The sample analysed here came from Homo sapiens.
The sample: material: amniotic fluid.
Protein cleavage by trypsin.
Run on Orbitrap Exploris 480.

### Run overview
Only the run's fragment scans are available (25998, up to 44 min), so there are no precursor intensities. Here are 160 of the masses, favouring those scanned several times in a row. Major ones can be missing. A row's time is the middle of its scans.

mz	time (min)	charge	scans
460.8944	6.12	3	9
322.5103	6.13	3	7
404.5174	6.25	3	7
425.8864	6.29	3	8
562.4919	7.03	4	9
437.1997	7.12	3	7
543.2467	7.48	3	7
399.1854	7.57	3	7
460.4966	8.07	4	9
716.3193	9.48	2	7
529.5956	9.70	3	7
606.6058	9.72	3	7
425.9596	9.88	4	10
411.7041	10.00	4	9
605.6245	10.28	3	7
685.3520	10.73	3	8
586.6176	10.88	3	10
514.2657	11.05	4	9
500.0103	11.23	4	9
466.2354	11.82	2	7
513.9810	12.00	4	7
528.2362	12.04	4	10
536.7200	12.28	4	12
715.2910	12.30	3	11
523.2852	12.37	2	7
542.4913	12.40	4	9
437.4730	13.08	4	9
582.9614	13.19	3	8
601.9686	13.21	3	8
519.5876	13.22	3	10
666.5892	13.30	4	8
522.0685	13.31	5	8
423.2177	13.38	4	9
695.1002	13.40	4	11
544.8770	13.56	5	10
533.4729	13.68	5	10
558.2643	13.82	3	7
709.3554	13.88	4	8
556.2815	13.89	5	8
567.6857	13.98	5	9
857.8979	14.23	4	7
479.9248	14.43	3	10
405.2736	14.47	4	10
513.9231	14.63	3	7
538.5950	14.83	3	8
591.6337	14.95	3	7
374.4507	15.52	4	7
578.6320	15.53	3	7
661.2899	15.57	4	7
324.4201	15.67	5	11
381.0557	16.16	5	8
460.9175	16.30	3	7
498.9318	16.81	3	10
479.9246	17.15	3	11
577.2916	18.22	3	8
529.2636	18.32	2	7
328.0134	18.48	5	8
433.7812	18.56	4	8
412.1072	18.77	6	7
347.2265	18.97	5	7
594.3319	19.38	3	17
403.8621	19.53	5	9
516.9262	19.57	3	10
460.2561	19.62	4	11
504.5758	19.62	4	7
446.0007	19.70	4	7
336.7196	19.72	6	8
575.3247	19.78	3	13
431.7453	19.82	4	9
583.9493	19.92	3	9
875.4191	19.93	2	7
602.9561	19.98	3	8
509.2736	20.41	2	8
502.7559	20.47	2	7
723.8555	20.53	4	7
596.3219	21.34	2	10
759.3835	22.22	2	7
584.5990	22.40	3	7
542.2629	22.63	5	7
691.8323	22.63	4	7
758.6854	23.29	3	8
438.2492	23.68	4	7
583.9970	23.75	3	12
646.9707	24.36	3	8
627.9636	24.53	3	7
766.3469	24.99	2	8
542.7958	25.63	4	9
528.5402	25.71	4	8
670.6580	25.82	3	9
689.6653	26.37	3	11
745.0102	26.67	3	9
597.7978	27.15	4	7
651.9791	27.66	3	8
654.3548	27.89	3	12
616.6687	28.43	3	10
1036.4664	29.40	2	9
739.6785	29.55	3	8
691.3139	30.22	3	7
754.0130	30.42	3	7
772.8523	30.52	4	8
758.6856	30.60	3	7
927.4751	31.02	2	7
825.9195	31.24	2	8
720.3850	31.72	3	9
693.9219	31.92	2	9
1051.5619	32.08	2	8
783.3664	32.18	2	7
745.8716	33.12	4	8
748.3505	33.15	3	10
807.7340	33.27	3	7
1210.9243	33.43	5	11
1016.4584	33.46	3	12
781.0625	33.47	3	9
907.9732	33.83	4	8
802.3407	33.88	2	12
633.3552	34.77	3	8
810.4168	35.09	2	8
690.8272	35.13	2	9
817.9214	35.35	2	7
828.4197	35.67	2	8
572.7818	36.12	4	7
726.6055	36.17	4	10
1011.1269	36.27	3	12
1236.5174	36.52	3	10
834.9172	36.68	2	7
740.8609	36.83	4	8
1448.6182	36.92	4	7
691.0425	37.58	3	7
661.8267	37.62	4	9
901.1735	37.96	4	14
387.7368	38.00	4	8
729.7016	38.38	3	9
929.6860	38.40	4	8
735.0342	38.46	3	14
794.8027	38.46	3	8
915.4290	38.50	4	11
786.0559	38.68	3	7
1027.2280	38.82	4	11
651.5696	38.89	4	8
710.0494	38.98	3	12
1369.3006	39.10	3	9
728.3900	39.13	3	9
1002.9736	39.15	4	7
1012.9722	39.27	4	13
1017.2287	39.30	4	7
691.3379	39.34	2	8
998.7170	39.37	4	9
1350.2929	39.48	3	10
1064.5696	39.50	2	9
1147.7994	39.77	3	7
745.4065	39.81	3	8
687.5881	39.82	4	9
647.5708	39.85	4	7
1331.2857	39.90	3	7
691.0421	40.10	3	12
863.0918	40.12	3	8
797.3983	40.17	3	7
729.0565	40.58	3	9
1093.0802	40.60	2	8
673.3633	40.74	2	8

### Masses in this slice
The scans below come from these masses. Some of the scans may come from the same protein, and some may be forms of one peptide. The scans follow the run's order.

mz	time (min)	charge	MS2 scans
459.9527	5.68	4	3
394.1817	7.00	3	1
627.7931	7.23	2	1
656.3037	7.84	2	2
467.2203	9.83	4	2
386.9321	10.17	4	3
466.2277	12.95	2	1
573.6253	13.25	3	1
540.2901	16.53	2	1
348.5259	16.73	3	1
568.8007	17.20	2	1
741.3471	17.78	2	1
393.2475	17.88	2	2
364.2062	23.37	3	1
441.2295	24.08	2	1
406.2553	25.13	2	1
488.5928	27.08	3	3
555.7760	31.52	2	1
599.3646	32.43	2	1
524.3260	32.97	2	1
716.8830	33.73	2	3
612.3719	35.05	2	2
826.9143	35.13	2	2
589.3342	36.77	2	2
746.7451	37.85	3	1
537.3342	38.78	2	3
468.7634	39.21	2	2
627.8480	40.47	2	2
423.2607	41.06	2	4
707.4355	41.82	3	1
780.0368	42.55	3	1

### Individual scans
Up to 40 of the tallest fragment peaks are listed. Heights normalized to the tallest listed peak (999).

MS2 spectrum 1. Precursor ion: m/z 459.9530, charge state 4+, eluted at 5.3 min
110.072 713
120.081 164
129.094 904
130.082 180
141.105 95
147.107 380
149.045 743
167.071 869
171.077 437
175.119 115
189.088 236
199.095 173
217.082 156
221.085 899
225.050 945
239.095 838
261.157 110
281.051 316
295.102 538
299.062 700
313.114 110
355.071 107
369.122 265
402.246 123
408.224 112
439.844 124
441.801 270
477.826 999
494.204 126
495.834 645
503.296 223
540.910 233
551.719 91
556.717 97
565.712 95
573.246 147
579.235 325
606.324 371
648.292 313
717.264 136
Proposed peptides:
- TDTSHHDQDH[Carbamidomethyl]PTFNK - less likely, 15%
- TDTSHH[Carbamidomethyl]DQDHPTFNK - less likely, 15%
- something unlisted - more likely than not, 70%
The fragments leave the site open.
Fragment annotation under the best match: {"immonium H": 110.072, "y5": 606.324, "y10++": 648.292, "a2": 189.088, "y13+++": 540.910, "immonium F": 120.081, "b2": 217.082, "y3": 408.224, "y2": 261.157}

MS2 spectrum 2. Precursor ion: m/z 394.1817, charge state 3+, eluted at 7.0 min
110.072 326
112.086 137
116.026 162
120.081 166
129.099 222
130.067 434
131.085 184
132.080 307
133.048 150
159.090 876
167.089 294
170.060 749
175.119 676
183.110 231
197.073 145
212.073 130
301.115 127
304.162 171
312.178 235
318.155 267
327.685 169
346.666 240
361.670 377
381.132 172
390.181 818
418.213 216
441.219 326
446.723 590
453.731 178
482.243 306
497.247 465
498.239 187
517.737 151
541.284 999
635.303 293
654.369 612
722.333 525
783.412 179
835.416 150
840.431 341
Proposed peptides: not identified

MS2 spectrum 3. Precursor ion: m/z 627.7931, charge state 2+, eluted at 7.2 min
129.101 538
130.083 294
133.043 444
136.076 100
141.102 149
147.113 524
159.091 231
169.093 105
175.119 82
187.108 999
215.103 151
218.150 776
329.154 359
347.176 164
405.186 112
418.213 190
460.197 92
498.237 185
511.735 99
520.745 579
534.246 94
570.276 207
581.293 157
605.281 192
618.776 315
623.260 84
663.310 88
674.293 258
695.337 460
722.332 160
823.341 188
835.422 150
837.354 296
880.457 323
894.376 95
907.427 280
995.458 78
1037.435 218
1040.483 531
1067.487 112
Proposed peptides:
- DVC[Carbamidomethyl]KNYQEAK - almost certain, 98%
Fragment annotation: {"a2": 187.108, "y2": 218.150, "y8++": 520.745, "y1-H2O": 129.101, "y8": 1040.483, "y1": 147.113, "immonium C(cam)": 133.043, "y7": 880.457, "b8": 1037.435, "y9++": 570.276, "b2": 215.103, "immonium Y": 136.076, "y8-H2O++": 511.735}

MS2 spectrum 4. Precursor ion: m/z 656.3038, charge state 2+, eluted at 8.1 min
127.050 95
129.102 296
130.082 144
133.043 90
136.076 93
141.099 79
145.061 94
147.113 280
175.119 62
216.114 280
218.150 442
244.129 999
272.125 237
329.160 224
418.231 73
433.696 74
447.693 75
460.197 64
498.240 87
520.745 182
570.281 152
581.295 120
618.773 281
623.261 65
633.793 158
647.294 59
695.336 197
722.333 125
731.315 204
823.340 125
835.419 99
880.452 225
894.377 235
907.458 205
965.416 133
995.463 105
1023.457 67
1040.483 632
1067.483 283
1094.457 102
Relative to scan 3, this peptide measures about 57.02 Da heavier. Recurring here: scan 3's y1, y2, y7, y8, y8++ and y9++. Shifted by that mass: that scan's b2 to 272.125, b8 to 1094.457.
Proposed peptides:
- D[Carbamidomethyl]VC[Carbamidomethyl]KNYQEAK - about even, 55%
- [Carbamidomethyl]-DVC[Carbamidomethyl]KNYQEAK - less likely, 35%
The fragments leave the site open.
Fragment annotation under the best match: {"a2": 244.129, "y8": 1040.483, "y2": 218.150, "y1-H2O": 129.102, "y1": 147.113, "b2": 272.125, "y7": 880.452, "y8++": 520.745, "y9++": 570.281, "b7": 965.416, "b8": 1094.457, "a1": 145.061, "immonium Y": 136.076, "immonium C(cam)": 133.043, "y8-NH3": 1023.457, "parent-H2O++": 647.294}

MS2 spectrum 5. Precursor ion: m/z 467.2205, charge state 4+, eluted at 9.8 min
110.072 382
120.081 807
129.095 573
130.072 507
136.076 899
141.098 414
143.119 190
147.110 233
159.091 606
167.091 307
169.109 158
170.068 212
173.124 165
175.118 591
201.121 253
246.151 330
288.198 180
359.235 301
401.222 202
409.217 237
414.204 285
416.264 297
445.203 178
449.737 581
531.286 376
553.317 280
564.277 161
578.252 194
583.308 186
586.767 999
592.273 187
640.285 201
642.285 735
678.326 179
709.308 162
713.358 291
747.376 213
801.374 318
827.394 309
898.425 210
Proposed peptides:
- FDHVITNMNNNYEPR selected as M+2 - highly likely, 95%
Fragment annotation: {"immonium Y": 136.076, "immonium F": 120.081, "b11-NH3++": 642.285, "y1": 175.118, "immonium H": 110.072, "y13++": 801.374, "b7": 827.394, "b6": 713.358, "b7++": 414.204, "y5": 678.326, "y4": 564.277}

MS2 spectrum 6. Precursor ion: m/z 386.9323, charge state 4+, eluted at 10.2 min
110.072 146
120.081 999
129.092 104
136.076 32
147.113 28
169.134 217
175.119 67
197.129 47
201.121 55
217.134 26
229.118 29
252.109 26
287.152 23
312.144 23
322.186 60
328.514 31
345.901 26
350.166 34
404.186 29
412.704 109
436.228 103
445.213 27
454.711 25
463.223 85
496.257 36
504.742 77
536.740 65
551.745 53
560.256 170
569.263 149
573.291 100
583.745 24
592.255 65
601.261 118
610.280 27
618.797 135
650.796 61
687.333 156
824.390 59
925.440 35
Proposed peptides:
- FPVEM[Oxidation]THNHNFR - almost certain, 99%
Fragment annotation: {"immonium F": 120.081, "internal-PV-CO": 169.134, "y5": 687.333, "y9-CH4SO++": 569.263, "immonium H": 110.072, "y10-CH4SO++": 618.797, "y9++": 601.261, "y3": 436.228, "y4": 573.291, "y7++": 463.223, "y8-CH4SO++": 504.742, "y1": 175.119, "y8++": 536.740, "y9-H2O++": 592.255, "y10++": 650.796, "y2": 322.186, "y6": 824.390, "internal-VE-CO": 201.121, "internal-PV": 197.129, "y7": 925.440, "y11++++": 350.166, "y6-NH3++": 404.186, "internal-VE": 229.118, "internal-HN": 252.109, "a2": 217.134, "y7-NH3++": 454.711, "y4++": 287.152}

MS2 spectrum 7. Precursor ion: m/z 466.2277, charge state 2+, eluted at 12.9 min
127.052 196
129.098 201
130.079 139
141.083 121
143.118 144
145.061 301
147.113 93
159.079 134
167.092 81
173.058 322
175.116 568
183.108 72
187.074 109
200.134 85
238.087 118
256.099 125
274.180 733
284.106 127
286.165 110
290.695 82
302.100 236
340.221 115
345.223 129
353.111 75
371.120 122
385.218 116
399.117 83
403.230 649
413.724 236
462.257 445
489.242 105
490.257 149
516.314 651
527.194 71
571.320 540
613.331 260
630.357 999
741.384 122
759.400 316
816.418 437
Proposed peptides:
- N[Deamidated]GENLEVR - almost certain, 99%
Fragment annotation: {"y5": 630.357, "y4": 516.314, "y3": 403.230, "y1": 175.116, "y7": 816.418, "b2": 173.058, "y6": 759.400, "a2": 145.061, "y5-NH3": 613.331, "b3": 302.100, "y6-H2O": 741.384, "y3-H2O": 385.218, "b4-NH3": 399.117}

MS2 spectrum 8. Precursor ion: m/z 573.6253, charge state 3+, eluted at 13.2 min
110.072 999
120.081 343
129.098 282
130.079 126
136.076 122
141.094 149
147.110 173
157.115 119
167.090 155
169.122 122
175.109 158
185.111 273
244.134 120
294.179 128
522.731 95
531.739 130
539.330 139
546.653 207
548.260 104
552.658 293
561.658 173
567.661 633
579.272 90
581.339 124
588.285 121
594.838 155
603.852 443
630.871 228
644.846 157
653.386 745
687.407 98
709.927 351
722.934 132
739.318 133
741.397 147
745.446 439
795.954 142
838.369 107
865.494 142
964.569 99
Proposed peptides:
- GETH[Carbamidomethyl]EQVHSILHFK - less likely, 20%
- [Carbamidomethyl]-GETHEQVHSILHFK - less likely, 10%
- something unlisted - more likely than not, 70%
The fragments leave the site open.
Fragment annotation under the best match: {"immonium H": 110.072, "immonium F": 120.081, "y1": 147.110, "b9++": 531.739, "y2": 294.179, "b10++": 588.285, "b7": 838.369, "b9-H2O++": 522.731, "b10-H2O++": 579.272}

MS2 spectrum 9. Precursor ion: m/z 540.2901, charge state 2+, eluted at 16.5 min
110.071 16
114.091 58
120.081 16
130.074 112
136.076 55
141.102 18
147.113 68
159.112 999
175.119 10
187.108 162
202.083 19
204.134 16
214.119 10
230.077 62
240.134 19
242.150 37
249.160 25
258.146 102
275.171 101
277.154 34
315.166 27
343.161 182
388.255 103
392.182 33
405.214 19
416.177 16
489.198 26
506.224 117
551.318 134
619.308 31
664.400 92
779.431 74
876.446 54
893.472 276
Proposed peptides:
- SVNDLYIQK - almost certain, 99%
Fragment annotation: {"a2": 159.112, "y7": 893.472, "internal-NDL": 343.161, "b2": 187.108, "y4": 551.318, "internal-NDLY": 506.224, "y3": 388.255, "y2-NH3": 258.146, "y2": 275.171, "y5": 664.400, "y6": 779.431, "y1": 147.113, "internal-ND": 230.077, "immonium Y": 136.076, "y7-NH3": 876.446, "internal-IQ": 242.150, "internal-LY": 277.154, "internal-DLY": 392.182, "internal-LY-CO": 249.160, "internal-YIQ": 405.214, "internal-ND-CO": 202.083, "b4": 416.177, "internal-VN": 214.119}

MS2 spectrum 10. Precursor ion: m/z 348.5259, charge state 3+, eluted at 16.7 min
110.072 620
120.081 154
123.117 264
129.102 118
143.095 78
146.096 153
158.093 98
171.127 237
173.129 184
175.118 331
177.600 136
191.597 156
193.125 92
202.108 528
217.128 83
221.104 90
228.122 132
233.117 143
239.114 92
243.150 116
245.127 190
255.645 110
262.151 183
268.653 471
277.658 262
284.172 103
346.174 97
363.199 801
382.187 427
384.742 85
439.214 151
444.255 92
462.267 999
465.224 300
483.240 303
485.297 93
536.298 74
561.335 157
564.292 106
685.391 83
Proposed peptides:
- [Delta:H(2)C(2)]-FAHTVVTSR - highly likely, 85%
- something unlisted - less likely, 15%
Fragment annotation: {"y4": 462.267, "y3": 363.199, "immonium H": 110.072, "b3": 382.187, "y1": 175.118, "b4-H2O": 465.224, "b2": 245.127, "y2": 262.151, "y5": 561.335, "b3++": 191.597, "immonium F": 120.081, "a1": 146.096, "b4-H2O++": 233.117, "b5-H2O": 564.292, "y1-NH3": 158.093, "y3-NH3": 346.174, "y4-H2O": 444.255, "internal-HT": 239.114, "internal-HT-H2O": 221.104}

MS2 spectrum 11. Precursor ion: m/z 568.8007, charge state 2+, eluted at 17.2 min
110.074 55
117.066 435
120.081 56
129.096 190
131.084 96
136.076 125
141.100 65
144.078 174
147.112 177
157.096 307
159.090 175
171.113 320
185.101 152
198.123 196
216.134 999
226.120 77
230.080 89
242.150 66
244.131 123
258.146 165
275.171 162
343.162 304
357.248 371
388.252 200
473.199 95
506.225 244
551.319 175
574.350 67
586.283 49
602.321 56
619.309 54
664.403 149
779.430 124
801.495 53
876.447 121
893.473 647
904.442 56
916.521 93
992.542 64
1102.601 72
Against scan 9, this peptide measures about 57.02 Da heavier. Shared peaks include that scan's y1, y2, y3, y4, y5, y6 and y7. Shifted by that mass: scan 9's b2 to 244.131, b4 to 473.199.
Proposed peptides:
- [Carbamidomethyl]-SVNDLYIQK - highly likely, 85%
- something unlisted - less likely, 15%
Fragment annotation: {"a2": 216.134, "y7": 893.473, "a1": 117.066, "internal-NDL": 343.162, "internal-NDLY": 506.225, "y3": 388.252, "y1": 147.112, "y4": 551.319, "y2-NH3": 258.146, "y2": 275.171, "y5": 664.403, "immonium Y": 136.076, "y6": 779.430, "b2": 244.131, "y7-NH3": 876.447, "b4": 473.199, "b2-H2O": 226.120, "internal-IQ": 242.150, "y8": 992.542, "b5": 586.283}

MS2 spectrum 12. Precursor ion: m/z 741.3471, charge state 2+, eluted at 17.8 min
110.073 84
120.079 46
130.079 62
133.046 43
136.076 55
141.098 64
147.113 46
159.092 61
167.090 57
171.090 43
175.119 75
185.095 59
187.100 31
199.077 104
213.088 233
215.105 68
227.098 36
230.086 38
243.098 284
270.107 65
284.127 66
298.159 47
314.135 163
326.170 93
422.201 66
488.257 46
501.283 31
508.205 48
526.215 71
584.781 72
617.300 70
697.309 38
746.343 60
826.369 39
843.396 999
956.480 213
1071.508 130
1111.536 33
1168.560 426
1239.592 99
Proposed peptides:
- [Delta:H(2)C(2)]-TDAPDLPEENQAR - more likely than not, 80%
- something unlisted - less likely, 20%
Fragment annotation: {"y7": 843.396, "y10": 1168.560, "b2": 243.098, "internal-PD": 213.088, "y8": 956.480, "b3": 314.135, "y9": 1071.508, "y11": 1239.592, "internal-PDL": 326.170, "y1": 175.119, "y10++": 584.781, "b5": 526.215, "y5": 617.300, "a2": 215.105, "y7++": 422.201, "internal-DAP": 284.127, "y6": 746.343, "b5-H2O": 508.205, "y4": 488.257, "y7-NH3": 826.369}

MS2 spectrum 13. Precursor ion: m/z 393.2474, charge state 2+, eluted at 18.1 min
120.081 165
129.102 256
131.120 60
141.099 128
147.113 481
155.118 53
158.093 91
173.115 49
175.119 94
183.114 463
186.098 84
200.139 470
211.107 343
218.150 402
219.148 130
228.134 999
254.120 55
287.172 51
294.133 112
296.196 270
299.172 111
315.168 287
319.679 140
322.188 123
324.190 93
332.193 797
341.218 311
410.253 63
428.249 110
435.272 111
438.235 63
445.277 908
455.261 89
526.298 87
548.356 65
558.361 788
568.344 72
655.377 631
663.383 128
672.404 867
Proposed peptides:
- LNILNAK - almost certain, 99%
Fragment annotation: {"b2": 228.134, "y4": 445.277, "y6": 672.404, "y3": 332.193, "y5": 558.361, "y6-NH3": 655.377, "y1": 147.113, "a2": 200.139, "y2": 218.150, "b2-NH3": 211.107, "b3": 341.218, "y3-NH3": 315.168, "y1-H2O": 129.102, "internal-LNA": 299.172, "y4-NH3": 428.249, "b3-NH3": 324.190, "internal-NILN": 455.261, "b5": 568.344}

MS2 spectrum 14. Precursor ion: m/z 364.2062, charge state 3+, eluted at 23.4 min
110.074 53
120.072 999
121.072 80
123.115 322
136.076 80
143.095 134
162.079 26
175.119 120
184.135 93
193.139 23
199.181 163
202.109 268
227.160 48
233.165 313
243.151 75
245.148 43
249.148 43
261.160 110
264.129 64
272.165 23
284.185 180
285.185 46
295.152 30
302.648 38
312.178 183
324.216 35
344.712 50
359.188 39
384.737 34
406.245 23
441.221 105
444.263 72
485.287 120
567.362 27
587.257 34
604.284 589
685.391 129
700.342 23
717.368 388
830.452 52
Proposed peptides:
- LFLIYEHR - almost certain, 99%
Fragment annotation: {"y4": 604.284, "y5": 717.368, "a2": 233.165, "y2": 312.178, "y1": 175.119, "b2": 261.160, "y3": 441.221, "immonium Y": 136.076, "b2-H2O": 243.151, "immonium H": 110.074, "y6": 830.452, "y5++": 359.188, "y4++": 302.648, "y4-NH3": 587.257, "y2-NH3": 295.152, "y5-NH3": 700.342}

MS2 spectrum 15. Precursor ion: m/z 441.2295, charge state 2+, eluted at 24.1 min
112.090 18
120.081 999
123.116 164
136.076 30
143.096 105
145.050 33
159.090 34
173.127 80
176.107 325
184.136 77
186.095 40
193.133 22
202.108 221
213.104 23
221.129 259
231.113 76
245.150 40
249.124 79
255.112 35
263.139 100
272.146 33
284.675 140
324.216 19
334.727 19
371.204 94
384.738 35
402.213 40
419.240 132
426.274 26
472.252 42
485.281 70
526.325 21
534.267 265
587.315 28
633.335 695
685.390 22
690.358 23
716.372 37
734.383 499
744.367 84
Proposed peptides:
- FTVDRPF - almost certain, 99%
Fragment annotation: {"immonium F": 120.081, "y5": 633.335, "y6": 734.383, "y4": 534.267, "a2": 221.129, "y3": 419.240, "y2": 263.139, "internal-VDR": 371.204, "b2": 249.124, "b2-H2O": 231.113, "internal-TVDR": 472.252, "y3-NH3": 402.213, "b6": 716.372}

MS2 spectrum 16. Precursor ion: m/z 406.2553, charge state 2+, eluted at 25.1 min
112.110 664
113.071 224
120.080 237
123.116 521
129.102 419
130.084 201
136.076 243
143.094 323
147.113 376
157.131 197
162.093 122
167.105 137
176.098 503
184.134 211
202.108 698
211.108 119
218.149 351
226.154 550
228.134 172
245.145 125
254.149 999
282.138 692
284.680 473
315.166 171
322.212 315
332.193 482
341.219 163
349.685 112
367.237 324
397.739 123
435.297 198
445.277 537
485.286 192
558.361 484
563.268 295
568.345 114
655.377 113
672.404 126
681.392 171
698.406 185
Against scan 13, the neutral mass is about 26.02 Da heavier. The peaks in common include scan 13's y1, y2, y3, y4, y5 and y6. Moved by the same mass: that scan's b2 to 254.149, b3 to 367.237.
Proposed peptides:
- [Delta:H(2)C(2)]-LNILNAK - highly likely, 90%
Fragment annotation: {"b2": 254.149, "a1": 112.110, "a2": 226.154, "y4": 445.277, "y5": 558.361, "y3": 332.193, "y1-H2O": 129.102, "y1": 147.113, "y2": 218.149, "b3": 367.237, "y1-NH3": 130.084, "internal-NI": 228.134, "y3-NH3": 315.166, "internal-NIL": 341.219, "y6": 672.404, "parent-NH3++": 397.739, "y6-NH3": 655.377}

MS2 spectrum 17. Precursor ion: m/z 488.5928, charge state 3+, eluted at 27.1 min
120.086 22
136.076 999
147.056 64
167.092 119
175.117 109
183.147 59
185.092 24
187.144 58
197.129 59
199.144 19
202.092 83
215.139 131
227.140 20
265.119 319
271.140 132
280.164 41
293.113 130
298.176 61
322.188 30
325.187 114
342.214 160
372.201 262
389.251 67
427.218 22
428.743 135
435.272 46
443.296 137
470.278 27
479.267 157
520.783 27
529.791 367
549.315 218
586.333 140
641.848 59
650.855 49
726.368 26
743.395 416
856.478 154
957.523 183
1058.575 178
Proposed peptides:
- YEITTIH[Carbamidomethyl]NLFR - highly likely, 90%
Fragment annotation: {"immonium Y": 136.076, "y5": 743.395, "y8++": 529.791, "a2": 265.119, "y5++": 372.201, "y4": 549.315, "y7": 957.523, "y8": 1058.575, "y7++": 479.267, "y6": 856.478, "y9++": 586.333, "y6++": 428.743, "internal-IT": 215.139, "b2": 293.113, "y1": 175.117, "y10-H2O++": 641.848, "internal-IT-H2O": 197.129, "internal-IT-CO": 187.144, "y10++": 650.855, "y3": 435.272, "y2": 322.188, "y8-H2O++": 520.783, "y5-NH3": 726.368}

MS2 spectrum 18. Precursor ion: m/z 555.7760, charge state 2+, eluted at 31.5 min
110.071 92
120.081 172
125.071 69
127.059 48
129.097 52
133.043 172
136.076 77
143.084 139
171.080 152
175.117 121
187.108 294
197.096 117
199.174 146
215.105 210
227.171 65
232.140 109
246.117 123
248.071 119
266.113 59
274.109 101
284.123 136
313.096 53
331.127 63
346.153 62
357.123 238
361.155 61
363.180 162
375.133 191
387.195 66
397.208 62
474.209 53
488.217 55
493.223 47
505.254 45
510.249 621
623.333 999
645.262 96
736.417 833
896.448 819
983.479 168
Proposed peptides:
- [Delta:H(2)C(2)]-TSC[Carbamidomethyl]LLFMGR - highly likely, 90%
Fragment annotation: {"y5": 623.333, "y6": 736.417, "y7": 896.448, "y4": 510.249, "a2": 187.108, "b3-H2O": 357.123, "b2": 215.105, "b3": 375.133, "immonium C(cam)": 133.043, "immonium F": 120.081, "y8": 983.479, "y3": 363.180, "y1": 175.117, "internal-SC[Carbamidomethyl]": 248.071, "y2": 232.140, "y3-NH3": 346.153, "internal-SC[Carbamidomethyl]L": 361.155, "b4": 488.217, "y4-NH3": 493.223}

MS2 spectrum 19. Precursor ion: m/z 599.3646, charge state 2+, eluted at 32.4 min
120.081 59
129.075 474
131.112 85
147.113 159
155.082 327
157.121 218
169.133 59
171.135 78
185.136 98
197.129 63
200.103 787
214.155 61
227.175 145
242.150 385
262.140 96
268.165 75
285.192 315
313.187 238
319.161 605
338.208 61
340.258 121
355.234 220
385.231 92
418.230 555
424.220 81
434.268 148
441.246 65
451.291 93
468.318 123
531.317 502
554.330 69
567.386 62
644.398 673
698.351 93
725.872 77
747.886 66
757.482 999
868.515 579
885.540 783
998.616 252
Proposed peptides:
- AGALQLLLVGDK - almost certain, 99%
Fragment annotation: {"y7": 757.482, "b3": 200.103, "y8": 885.540, "y6": 644.398, "y3": 319.161, "y8-NH3": 868.515, "y4": 418.230, "y5": 531.317, "internal-LQ": 242.150, "a4": 285.192, "y9": 998.616, "b4": 313.187, "internal-LQL": 355.234, "y1": 147.113, "y8-H2O++": 434.268, "internal-LL": 227.175, "internal-LQLL": 468.318, "internal-LLL": 340.258, "y2": 262.140, "b5-NH3": 424.220, "b6": 554.330, "b5": 441.246, "internal-LQ-CO": 214.155}

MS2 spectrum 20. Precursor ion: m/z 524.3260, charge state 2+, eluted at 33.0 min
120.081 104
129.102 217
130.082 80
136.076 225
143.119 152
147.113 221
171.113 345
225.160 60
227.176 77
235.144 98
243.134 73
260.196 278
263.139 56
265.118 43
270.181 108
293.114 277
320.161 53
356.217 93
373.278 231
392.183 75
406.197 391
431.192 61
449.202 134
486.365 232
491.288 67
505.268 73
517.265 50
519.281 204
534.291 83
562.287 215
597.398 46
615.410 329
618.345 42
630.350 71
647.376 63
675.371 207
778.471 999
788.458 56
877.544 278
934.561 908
Proposed peptides:
- LGVYELLLK - almost certain, 99%
Fragment annotation: {"y6": 778.471, "y8": 934.561, "internal-YEL": 406.197, "b2": 171.113, "y5": 615.410, "y2": 260.196, "y7": 877.544, "internal-YE": 293.114, "y4": 486.365, "y3": 373.278, "immonium Y": 136.076, "y1": 147.113, "y1-H2O": 129.102, "b5": 562.287, "b6": 675.371, "internal-YELL": 519.281, "a2": 143.119, "internal-GVYE": 449.202, "b3": 270.181, "internal-VY-CO": 235.144, "internal-ELL": 356.217, "a5": 534.291, "internal-LL": 227.176, "internal-VYE": 392.183, "internal-VYEL": 505.268, "internal-EL": 243.134, "a6": 647.376, "b7": 788.458, "internal-VY": 263.139, "internal-GVY": 320.161, "y5-H2O": 597.398, "internal-YE-CO": 265.118}

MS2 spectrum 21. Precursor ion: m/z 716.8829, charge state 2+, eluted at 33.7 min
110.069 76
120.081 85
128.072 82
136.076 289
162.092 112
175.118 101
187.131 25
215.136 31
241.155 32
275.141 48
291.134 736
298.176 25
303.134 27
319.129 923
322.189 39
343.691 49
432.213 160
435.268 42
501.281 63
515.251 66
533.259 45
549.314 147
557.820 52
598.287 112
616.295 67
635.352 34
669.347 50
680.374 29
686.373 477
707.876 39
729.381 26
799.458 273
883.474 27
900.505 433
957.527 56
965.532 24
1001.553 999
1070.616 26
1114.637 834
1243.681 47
Compared with scan 17, the neutral mass is about 31.01 Da lighter. Recurring here: that scan's y1, y2, y3 and y4.
Proposed peptides:
- [Delta:H(2)C(2)]-YEITTIHNLFR - highly likely, 85%
- something unlisted - less likely, 15%
Fragment annotation: {"y8": 1001.553, "b2": 319.129, "y9": 1114.637, "a2": 291.134, "y5": 686.373, "y7": 900.505, "immonium Y": 136.076, "y6": 799.458, "b3": 432.213, "y4": 549.314, "a1": 162.092, "y1": 175.118, "immonium F": 120.081, "b5-H2O": 616.295, "b4-H2O": 515.251, "y8++": 501.281, "y9++": 557.820, "y5-NH3": 669.347, "y5++": 343.691, "y10": 1243.681, "b4": 533.259, "y3": 435.268, "parent-H2O++": 707.876, "y2": 322.189, "y7-NH3": 883.474, "b6-H2O": 729.381}

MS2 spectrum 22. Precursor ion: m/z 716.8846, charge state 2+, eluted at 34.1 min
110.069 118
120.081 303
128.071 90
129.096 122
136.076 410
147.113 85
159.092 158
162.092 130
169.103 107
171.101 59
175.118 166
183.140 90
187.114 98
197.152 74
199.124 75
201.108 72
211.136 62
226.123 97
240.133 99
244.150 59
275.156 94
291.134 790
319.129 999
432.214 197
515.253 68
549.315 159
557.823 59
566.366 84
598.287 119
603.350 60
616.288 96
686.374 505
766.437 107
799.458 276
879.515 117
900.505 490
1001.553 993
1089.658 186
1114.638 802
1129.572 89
Same precursor as scan 21 and at about the same time. The peaks in common include that scan's y1, y4, y5, y6, y7, y8, y9 and y9++.
Proposed peptides:
- [Delta:H(2)C(2)]-YEITTIHNLFR - more likely than not, 80%
- something unlisted - less likely, 20%
Fragment annotation: {"b2": 319.129, "y8": 1001.553, "y9": 1114.638, "a2": 291.134, "y5": 686.374, "y7": 900.505, "immonium Y": 136.076, "immonium F": 120.081, "y6": 799.458, "b3": 432.214, "y1": 175.118, "y4": 549.315, "a1": 162.092, "b4-H2O": 515.253, "y9++": 557.823}

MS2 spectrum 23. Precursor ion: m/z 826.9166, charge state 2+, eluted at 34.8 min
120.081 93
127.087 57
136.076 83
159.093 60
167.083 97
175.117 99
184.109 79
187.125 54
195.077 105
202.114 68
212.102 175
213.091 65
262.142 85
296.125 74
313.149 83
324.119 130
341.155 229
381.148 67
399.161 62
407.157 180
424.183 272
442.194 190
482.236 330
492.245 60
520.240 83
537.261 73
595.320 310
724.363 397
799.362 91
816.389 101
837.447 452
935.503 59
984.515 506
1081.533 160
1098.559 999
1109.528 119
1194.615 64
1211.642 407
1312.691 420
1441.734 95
Proposed peptides:
- [Delta:H(2)C(2)]-QGETLNFLEIGYSR - more likely than not, 70%
- something unlisted - less likely, 30%
Fragment annotation: {"y9": 1098.559, "y8": 984.515, "y7": 837.447, "y11": 1312.691, "y10": 1211.642, "y6": 724.363, "y4": 482.236, "y5": 595.320, "b4-H2O": 424.183, "b4": 442.194, "b2": 212.102, "y9-NH3": 1081.533, "b3-NH3": 324.119, "b2-NH3": 195.077, "b7": 816.389, "y1": 175.117, "y12": 1441.734, "immonium F": 120.081, "b7-NH3": 799.362, "immonium Y": 136.076, "a3": 313.149, "a2": 184.109, "y10-NH3": 1194.615, "a1": 127.087}

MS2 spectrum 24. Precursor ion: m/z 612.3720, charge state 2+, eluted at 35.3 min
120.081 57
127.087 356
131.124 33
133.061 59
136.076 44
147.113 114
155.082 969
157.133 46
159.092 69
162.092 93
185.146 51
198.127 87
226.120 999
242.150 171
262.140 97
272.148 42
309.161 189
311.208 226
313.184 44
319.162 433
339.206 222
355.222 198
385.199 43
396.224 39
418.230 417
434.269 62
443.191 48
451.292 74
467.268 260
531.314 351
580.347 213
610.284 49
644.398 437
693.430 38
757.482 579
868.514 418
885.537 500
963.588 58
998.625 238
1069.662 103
Against scan 19, the neutral mass is about 26.01 Da heavier. Shared peaks include that scan's y2, y3, y4, y5, y6, y7, y8 and y9. Shifted by that mass: scan 19's b3 to 226.120, b4 to 339.206, b6 to 580.347.
Proposed peptides:
- [Delta:H(2)C(2)]-AGALQLLLVGDK - highly likely, 85%
- something unlisted - less likely, 15%
Fragment annotation: {"b3": 226.120, "b2": 155.082, "y7": 757.482, "y8": 885.537, "y6": 644.398, "y3": 319.162, "y8-NH3": 868.514, "y4": 418.230, "a2": 127.087, "y5": 531.314, "y9": 998.625, "a4": 311.208, "b4": 339.206, "b6": 580.347, "internal-LQ": 242.150, "y1": 147.113, "y10": 1069.662, "y2": 262.140, "y8-H2O++": 434.269, "b7": 693.430}

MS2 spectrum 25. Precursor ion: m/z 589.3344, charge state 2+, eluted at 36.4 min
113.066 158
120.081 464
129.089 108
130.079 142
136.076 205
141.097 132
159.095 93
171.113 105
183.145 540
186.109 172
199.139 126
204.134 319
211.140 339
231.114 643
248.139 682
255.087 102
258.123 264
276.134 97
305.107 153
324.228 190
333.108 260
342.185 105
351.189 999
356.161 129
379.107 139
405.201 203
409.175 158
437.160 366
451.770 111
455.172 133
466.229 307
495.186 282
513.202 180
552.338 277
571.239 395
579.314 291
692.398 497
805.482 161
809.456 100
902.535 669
Proposed peptides:
- QFPILLDFK[Carbamidomethyl] - more likely than not, 75%
- something unlisted - less likely, 25%
Fragment annotation: {"a2": 248.139, "y7": 902.535, "y5": 692.398, "immonium F": 120.081, "y1": 204.134, "y3": 466.229, "y4": 579.314, "internal-PILLD": 552.338, "b2-H2O": 258.123, "internal-PIL": 324.228, "y6": 805.482, "b3-NH3": 356.161, "y7++": 451.770, "b7-H2O": 809.456, "b2": 276.134}

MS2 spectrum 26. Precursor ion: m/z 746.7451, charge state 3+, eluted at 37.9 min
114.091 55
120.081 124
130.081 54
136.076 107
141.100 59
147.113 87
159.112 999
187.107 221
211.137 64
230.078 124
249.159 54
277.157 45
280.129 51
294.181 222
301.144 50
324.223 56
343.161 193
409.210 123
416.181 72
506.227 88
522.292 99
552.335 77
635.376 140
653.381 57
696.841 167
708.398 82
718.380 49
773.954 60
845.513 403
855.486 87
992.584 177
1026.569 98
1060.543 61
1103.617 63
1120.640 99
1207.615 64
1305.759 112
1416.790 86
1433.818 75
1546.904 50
Against scan 9, this peptide measures about 1158.65 Da heavier. Recurring here: scan 9's b2, b4 and y1. Shifted by that mass: that scan's y2 to 1433.818 (y11 here), y3 to 1546.904 (y12 here).
Proposed peptides:
- SVNDLYIQK[Carbamidomethyl]QFPILLDFK - highly likely, 90%
Fragment annotation: {"a2": 159.112, "y7": 845.513, "y2": 294.181, "b2": 187.107, "internal-NDL": 343.161, "y8": 992.584, "y5": 635.376, "immonium F": 120.081, "internal-ND": 230.078, "y3": 409.210, "y10": 1305.759, "immonium Y": 136.076, "y4": 522.292, "y9": 1120.640, "y16++": 1026.569, "internal-NDLY": 506.227, "y1": 147.113, "y13++": 855.486, "y11-NH3": 1416.790, "y11": 1433.818, "b4": 416.181, "y9-NH3": 1103.617, "y12++": 773.954, "y10++": 653.381, "y12": 1546.904, "y2-NH3": 277.157}

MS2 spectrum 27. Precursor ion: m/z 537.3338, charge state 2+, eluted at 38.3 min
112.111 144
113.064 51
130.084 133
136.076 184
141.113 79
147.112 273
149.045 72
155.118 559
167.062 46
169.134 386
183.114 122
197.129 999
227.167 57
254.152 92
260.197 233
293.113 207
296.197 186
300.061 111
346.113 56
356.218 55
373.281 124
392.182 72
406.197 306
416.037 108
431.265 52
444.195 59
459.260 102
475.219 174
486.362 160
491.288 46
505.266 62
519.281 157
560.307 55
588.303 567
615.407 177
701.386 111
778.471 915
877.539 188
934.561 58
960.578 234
Against scan 20, the neutral mass is about 26.02 Da heavier. The peaks in common include that scan's y1, y2, y3, y4, y5, y6, y7 and y8. Shifted by that mass: scan 20's b2 to 197.129, b3 to 296.197, b5 to 588.303, b6 to 701.386.
Proposed peptides:
- [Delta:H(2)C(2)]-LGVYELLLK - highly likely, 90%
Fragment annotation: {"b2": 197.129, "y6": 778.471, "b5": 588.303, "a2": 169.134, "internal-YEL": 406.197, "y1": 147.112, "y2": 260.197, "internal-YE": 293.113, "y7": 877.539, "b3": 296.197, "immonium Y": 136.076, "y5": 615.407, "y4": 486.362, "internal-YELL": 519.281, "a1": 112.111, "y1-NH3": 130.084, "y3": 373.281, "b6": 701.386, "b4": 459.260, "internal-VYE": 392.182, "internal-VYEL": 505.266, "y8": 934.561, "internal-ELL": 356.218, "a5": 560.307, "a4": 431.265}

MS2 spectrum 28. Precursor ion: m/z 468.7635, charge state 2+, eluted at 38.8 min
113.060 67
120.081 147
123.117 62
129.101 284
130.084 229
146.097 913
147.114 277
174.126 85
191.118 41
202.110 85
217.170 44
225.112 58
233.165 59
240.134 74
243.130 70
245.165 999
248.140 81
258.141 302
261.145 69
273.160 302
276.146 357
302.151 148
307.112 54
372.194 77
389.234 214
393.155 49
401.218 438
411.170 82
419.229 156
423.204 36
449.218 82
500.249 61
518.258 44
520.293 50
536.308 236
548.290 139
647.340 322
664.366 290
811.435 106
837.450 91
Proposed peptides:
- [Delta:H(2)C(2)]-VFQFLEK - highly likely, 85%
- something unlisted - less likely, 15%
Fragment annotation: {"a2": 245.165, "b3": 401.218, "y5-NH3": 647.340, "b2": 273.160, "y5": 664.366, "y1-H2O": 129.101, "y1": 147.114, "y4": 536.308, "y1-NH3": 130.084, "immonium F": 120.081, "b4": 548.290, "y6": 811.435, "a4": 520.293, "internal-QFLE": 518.258, "internal-FQF": 423.204}

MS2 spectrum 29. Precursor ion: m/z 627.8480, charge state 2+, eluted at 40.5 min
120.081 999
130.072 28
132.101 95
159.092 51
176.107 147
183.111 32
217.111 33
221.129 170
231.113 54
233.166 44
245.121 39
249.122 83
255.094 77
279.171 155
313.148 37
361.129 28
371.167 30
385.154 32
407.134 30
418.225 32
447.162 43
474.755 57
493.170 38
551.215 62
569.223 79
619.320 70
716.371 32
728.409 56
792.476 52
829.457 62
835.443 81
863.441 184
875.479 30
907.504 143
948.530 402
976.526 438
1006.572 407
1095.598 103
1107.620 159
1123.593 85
Relative to scan 15, this peptide measures about 373.24 Da heavier. Shared peaks include scan 15's b2 and b6. Shifted by that mass: scan 15's y3 to 792.476 (y6 here), y4 to 907.504 (y7 here), y5 to 1006.572 (y8 here), y6 to 1107.620 (y9 here).
Proposed peptides:
- FTVDRPFLFL - almost certain, 99%
Fragment annotation: {"immonium F": 120.081, "b8": 976.526, "y8": 1006.572, "a8": 948.530, "b7": 863.441, "a2": 221.129, "y9": 1107.620, "y2": 279.171, "y7": 907.504, "a9": 1095.598, "y1": 132.101, "b9": 1123.593, "b2": 249.122, "a7": 835.443, "b5": 619.320, "b2-H2O": 231.113, "y6": 792.476, "b6": 716.371}

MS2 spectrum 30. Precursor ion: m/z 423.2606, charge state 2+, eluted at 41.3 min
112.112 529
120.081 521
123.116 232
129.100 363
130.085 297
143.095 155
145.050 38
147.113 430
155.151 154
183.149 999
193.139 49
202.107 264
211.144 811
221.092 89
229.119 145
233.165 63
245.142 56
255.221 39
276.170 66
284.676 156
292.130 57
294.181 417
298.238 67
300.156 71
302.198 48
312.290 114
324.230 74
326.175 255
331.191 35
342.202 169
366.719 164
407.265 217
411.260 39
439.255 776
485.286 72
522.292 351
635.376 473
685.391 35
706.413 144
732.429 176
Proposed peptides:
- [Delta:H(2)C(2)]-IAIDLFK - highly likely, 85%
- something unlisted - less likely, 15%
Fragment annotation: {"a2": 183.149, "b2": 211.144, "b4": 439.255, "a1": 112.112, "immonium F": 120.081, "y5": 635.376, "y1": 147.113, "y2": 294.181, "y1-H2O": 129.100, "y4": 522.292, "y1-NH3": 130.085, "y3": 407.265, "internal-IDL": 342.202, "internal-ID": 229.119, "y6": 706.413, "b3": 324.230, "internal-AID": 300.156, "y2-H2O": 276.170, "a4": 411.260}

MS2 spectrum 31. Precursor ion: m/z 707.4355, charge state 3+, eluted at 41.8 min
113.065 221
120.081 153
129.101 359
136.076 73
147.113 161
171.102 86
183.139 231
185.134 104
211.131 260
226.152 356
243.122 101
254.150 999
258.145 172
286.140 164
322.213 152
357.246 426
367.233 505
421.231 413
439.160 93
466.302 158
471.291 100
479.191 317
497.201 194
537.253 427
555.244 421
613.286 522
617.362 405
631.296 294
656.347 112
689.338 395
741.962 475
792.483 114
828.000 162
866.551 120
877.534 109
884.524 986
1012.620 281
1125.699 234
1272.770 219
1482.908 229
Proposed peptides:
- [Delta:H(2)C(2)]-LNLVATPLFLKPGIPYPIK - highly likely, 85%
- something unlisted - less likely, 15%
Fragment annotation: {"b2": 254.150, "y8": 884.524, "b3": 367.233, "y13++": 741.962, "y3": 357.246, "y5": 617.362, "y1-H2O": 129.101, "a2": 226.152, "y9": 1012.620, "y10": 1125.699, "y13": 1482.908, "y11": 1272.770, "y15++": 828.000, "y1": 147.113, "b4": 466.302, "immonium F": 120.081, "y14++": 792.483, "y16++": 877.534, "immonium Y": 136.076}

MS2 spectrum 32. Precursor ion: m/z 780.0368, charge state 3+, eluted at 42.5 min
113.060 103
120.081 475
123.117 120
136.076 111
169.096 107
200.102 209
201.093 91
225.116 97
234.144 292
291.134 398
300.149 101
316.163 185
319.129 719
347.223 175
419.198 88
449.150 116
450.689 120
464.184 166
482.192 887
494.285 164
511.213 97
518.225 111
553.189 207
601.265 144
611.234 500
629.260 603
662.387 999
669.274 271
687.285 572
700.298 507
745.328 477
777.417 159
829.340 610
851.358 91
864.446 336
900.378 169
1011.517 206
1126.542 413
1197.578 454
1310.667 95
Proposed peptides:
- [Delta:H(2)C(2)]-EYYFAEAQIADFSDPAFISK - highly likely, 90%
Fragment annotation: {"y6": 662.387, "b3": 482.192, "b2": 319.129, "b6": 829.340, "b4": 629.260, "b5": 700.298, "immonium F": 120.081, "y11": 1197.578, "y10": 1126.542, "a2": 291.134, "y8": 864.446, "y2": 234.144, "internal-AQ": 200.102, "y9": 1011.517, "internal-PAF": 316.163, "b7": 900.378, "b3-H2O": 464.184, "y7": 777.417, "a4": 601.265, "immonium Y": 136.076, "internal-PA": 169.096, "y12": 1310.667}

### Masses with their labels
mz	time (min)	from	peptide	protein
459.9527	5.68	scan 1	TDTSHHDQDH[Carbamidomethyl]PTFNK (only a guess)	SERPINA1, if the peptide is right
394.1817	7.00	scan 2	no label	-
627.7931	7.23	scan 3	DVC[Carbamidomethyl]KNYQEAK	ALB of Bos taurus, a contaminant
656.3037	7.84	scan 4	D[Carbamidomethyl]VC[Carbamidomethyl]KNYQEAK (site uncertain)	ALB of Bos taurus, a contaminant
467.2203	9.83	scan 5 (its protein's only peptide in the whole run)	FDHVITNMNNNYEPR selected as M+2	C1QB (rests on one peptide)
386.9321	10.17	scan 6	FPVEM[Oxidation]THNHNFR	SERPIND1
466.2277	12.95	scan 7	N[Deamidated]GENLEVR	TCN1
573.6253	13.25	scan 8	GETH[Carbamidomethyl]EQVHSILHFK (only a guess)	SERPIND1, if the peptide is right
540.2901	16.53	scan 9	SVNDLYIQK	SERPIND1
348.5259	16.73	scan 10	[Delta:H(2)C(2)]-FAHTVVTSR	ITIH4
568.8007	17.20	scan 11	[Carbamidomethyl]-SVNDLYIQK	SERPIND1
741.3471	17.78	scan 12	[Delta:H(2)C(2)]-TDAPDLPEENQAR (uncertain)	C5, if the peptide is right
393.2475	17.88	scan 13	LNILNAK	SERPIND1
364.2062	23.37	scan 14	LFLIYEHR	SERPIND1
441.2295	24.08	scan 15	FTVDRPF	SERPIND1
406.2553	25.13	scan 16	[Delta:H(2)C(2)]-LNILNAK	SERPIND1
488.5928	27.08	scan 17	YEITTIH[Carbamidomethyl]NLFR	SERPIND1
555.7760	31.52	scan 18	[Delta:H(2)C(2)]-TSC[Carbamidomethyl]LLFMGR	SERPIND1
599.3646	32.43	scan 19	AGALQLLLVGDK	PLTP
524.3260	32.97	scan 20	LGVYELLLK	ITIH4
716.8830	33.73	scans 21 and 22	[Delta:H(2)C(2)]-YEITTIHNLFR	SERPIND1
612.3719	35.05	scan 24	[Delta:H(2)C(2)]-AGALQLLLVGDK	PLTP
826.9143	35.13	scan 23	[Delta:H(2)C(2)]-QGETLNFLEIGYSR (uncertain)	ECM1, if the peptide is right
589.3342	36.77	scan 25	QFPILLDFK[Carbamidomethyl] (uncertain)	SERPIND1, if the peptide is right
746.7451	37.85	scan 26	SVNDLYIQK[Carbamidomethyl]QFPILLDFK	SERPIND1
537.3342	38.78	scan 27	[Delta:H(2)C(2)]-LGVYELLLK	ITIH4
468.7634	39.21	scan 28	[Delta:H(2)C(2)]-VFQFLEK	C5 (or a close relative)
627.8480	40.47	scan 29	FTVDRPFLFL	SERPIND1
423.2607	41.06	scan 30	[Delta:H(2)C(2)]-IAIDLFK	SERPIND1
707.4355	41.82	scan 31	[Delta:H(2)C(2)]-LNLVATPLFLKPGIPYPIK	C5
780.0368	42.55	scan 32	[Delta:H(2)C(2)]-EYYFAEAQIADFSDPAFISK	SERPIND1

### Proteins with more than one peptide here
- Scans 6, 9, 11, 13, 14, 15, 16, 17, 18, 21, 26, 29, 30 and 32: 11 peptides of Heparin cofactor 2 (SERPIND1, P05546). These scans cover residues 126-132, 193-203, 220-237, 242-261, 303-314, 432-438 and 469-492 of its 499 residues. Scans 8, 22 and 25 may belong here too.
- Scans 10, 20 and 27: 2 peptides of Inter-alpha-trypsin inhibitor heavy chain H4 (ITIH4, Q14624). These scans cover residues 48-56 and 154-162 of its 930 residues.
- Scans 28 and 31: 2 peptides of Complement C5 (C5, P01031). These scans cover residues 354-372 and 623-629 of its 1676 residues. 1 of the peptides could also come from a close relative. Scan 12 may belong here too.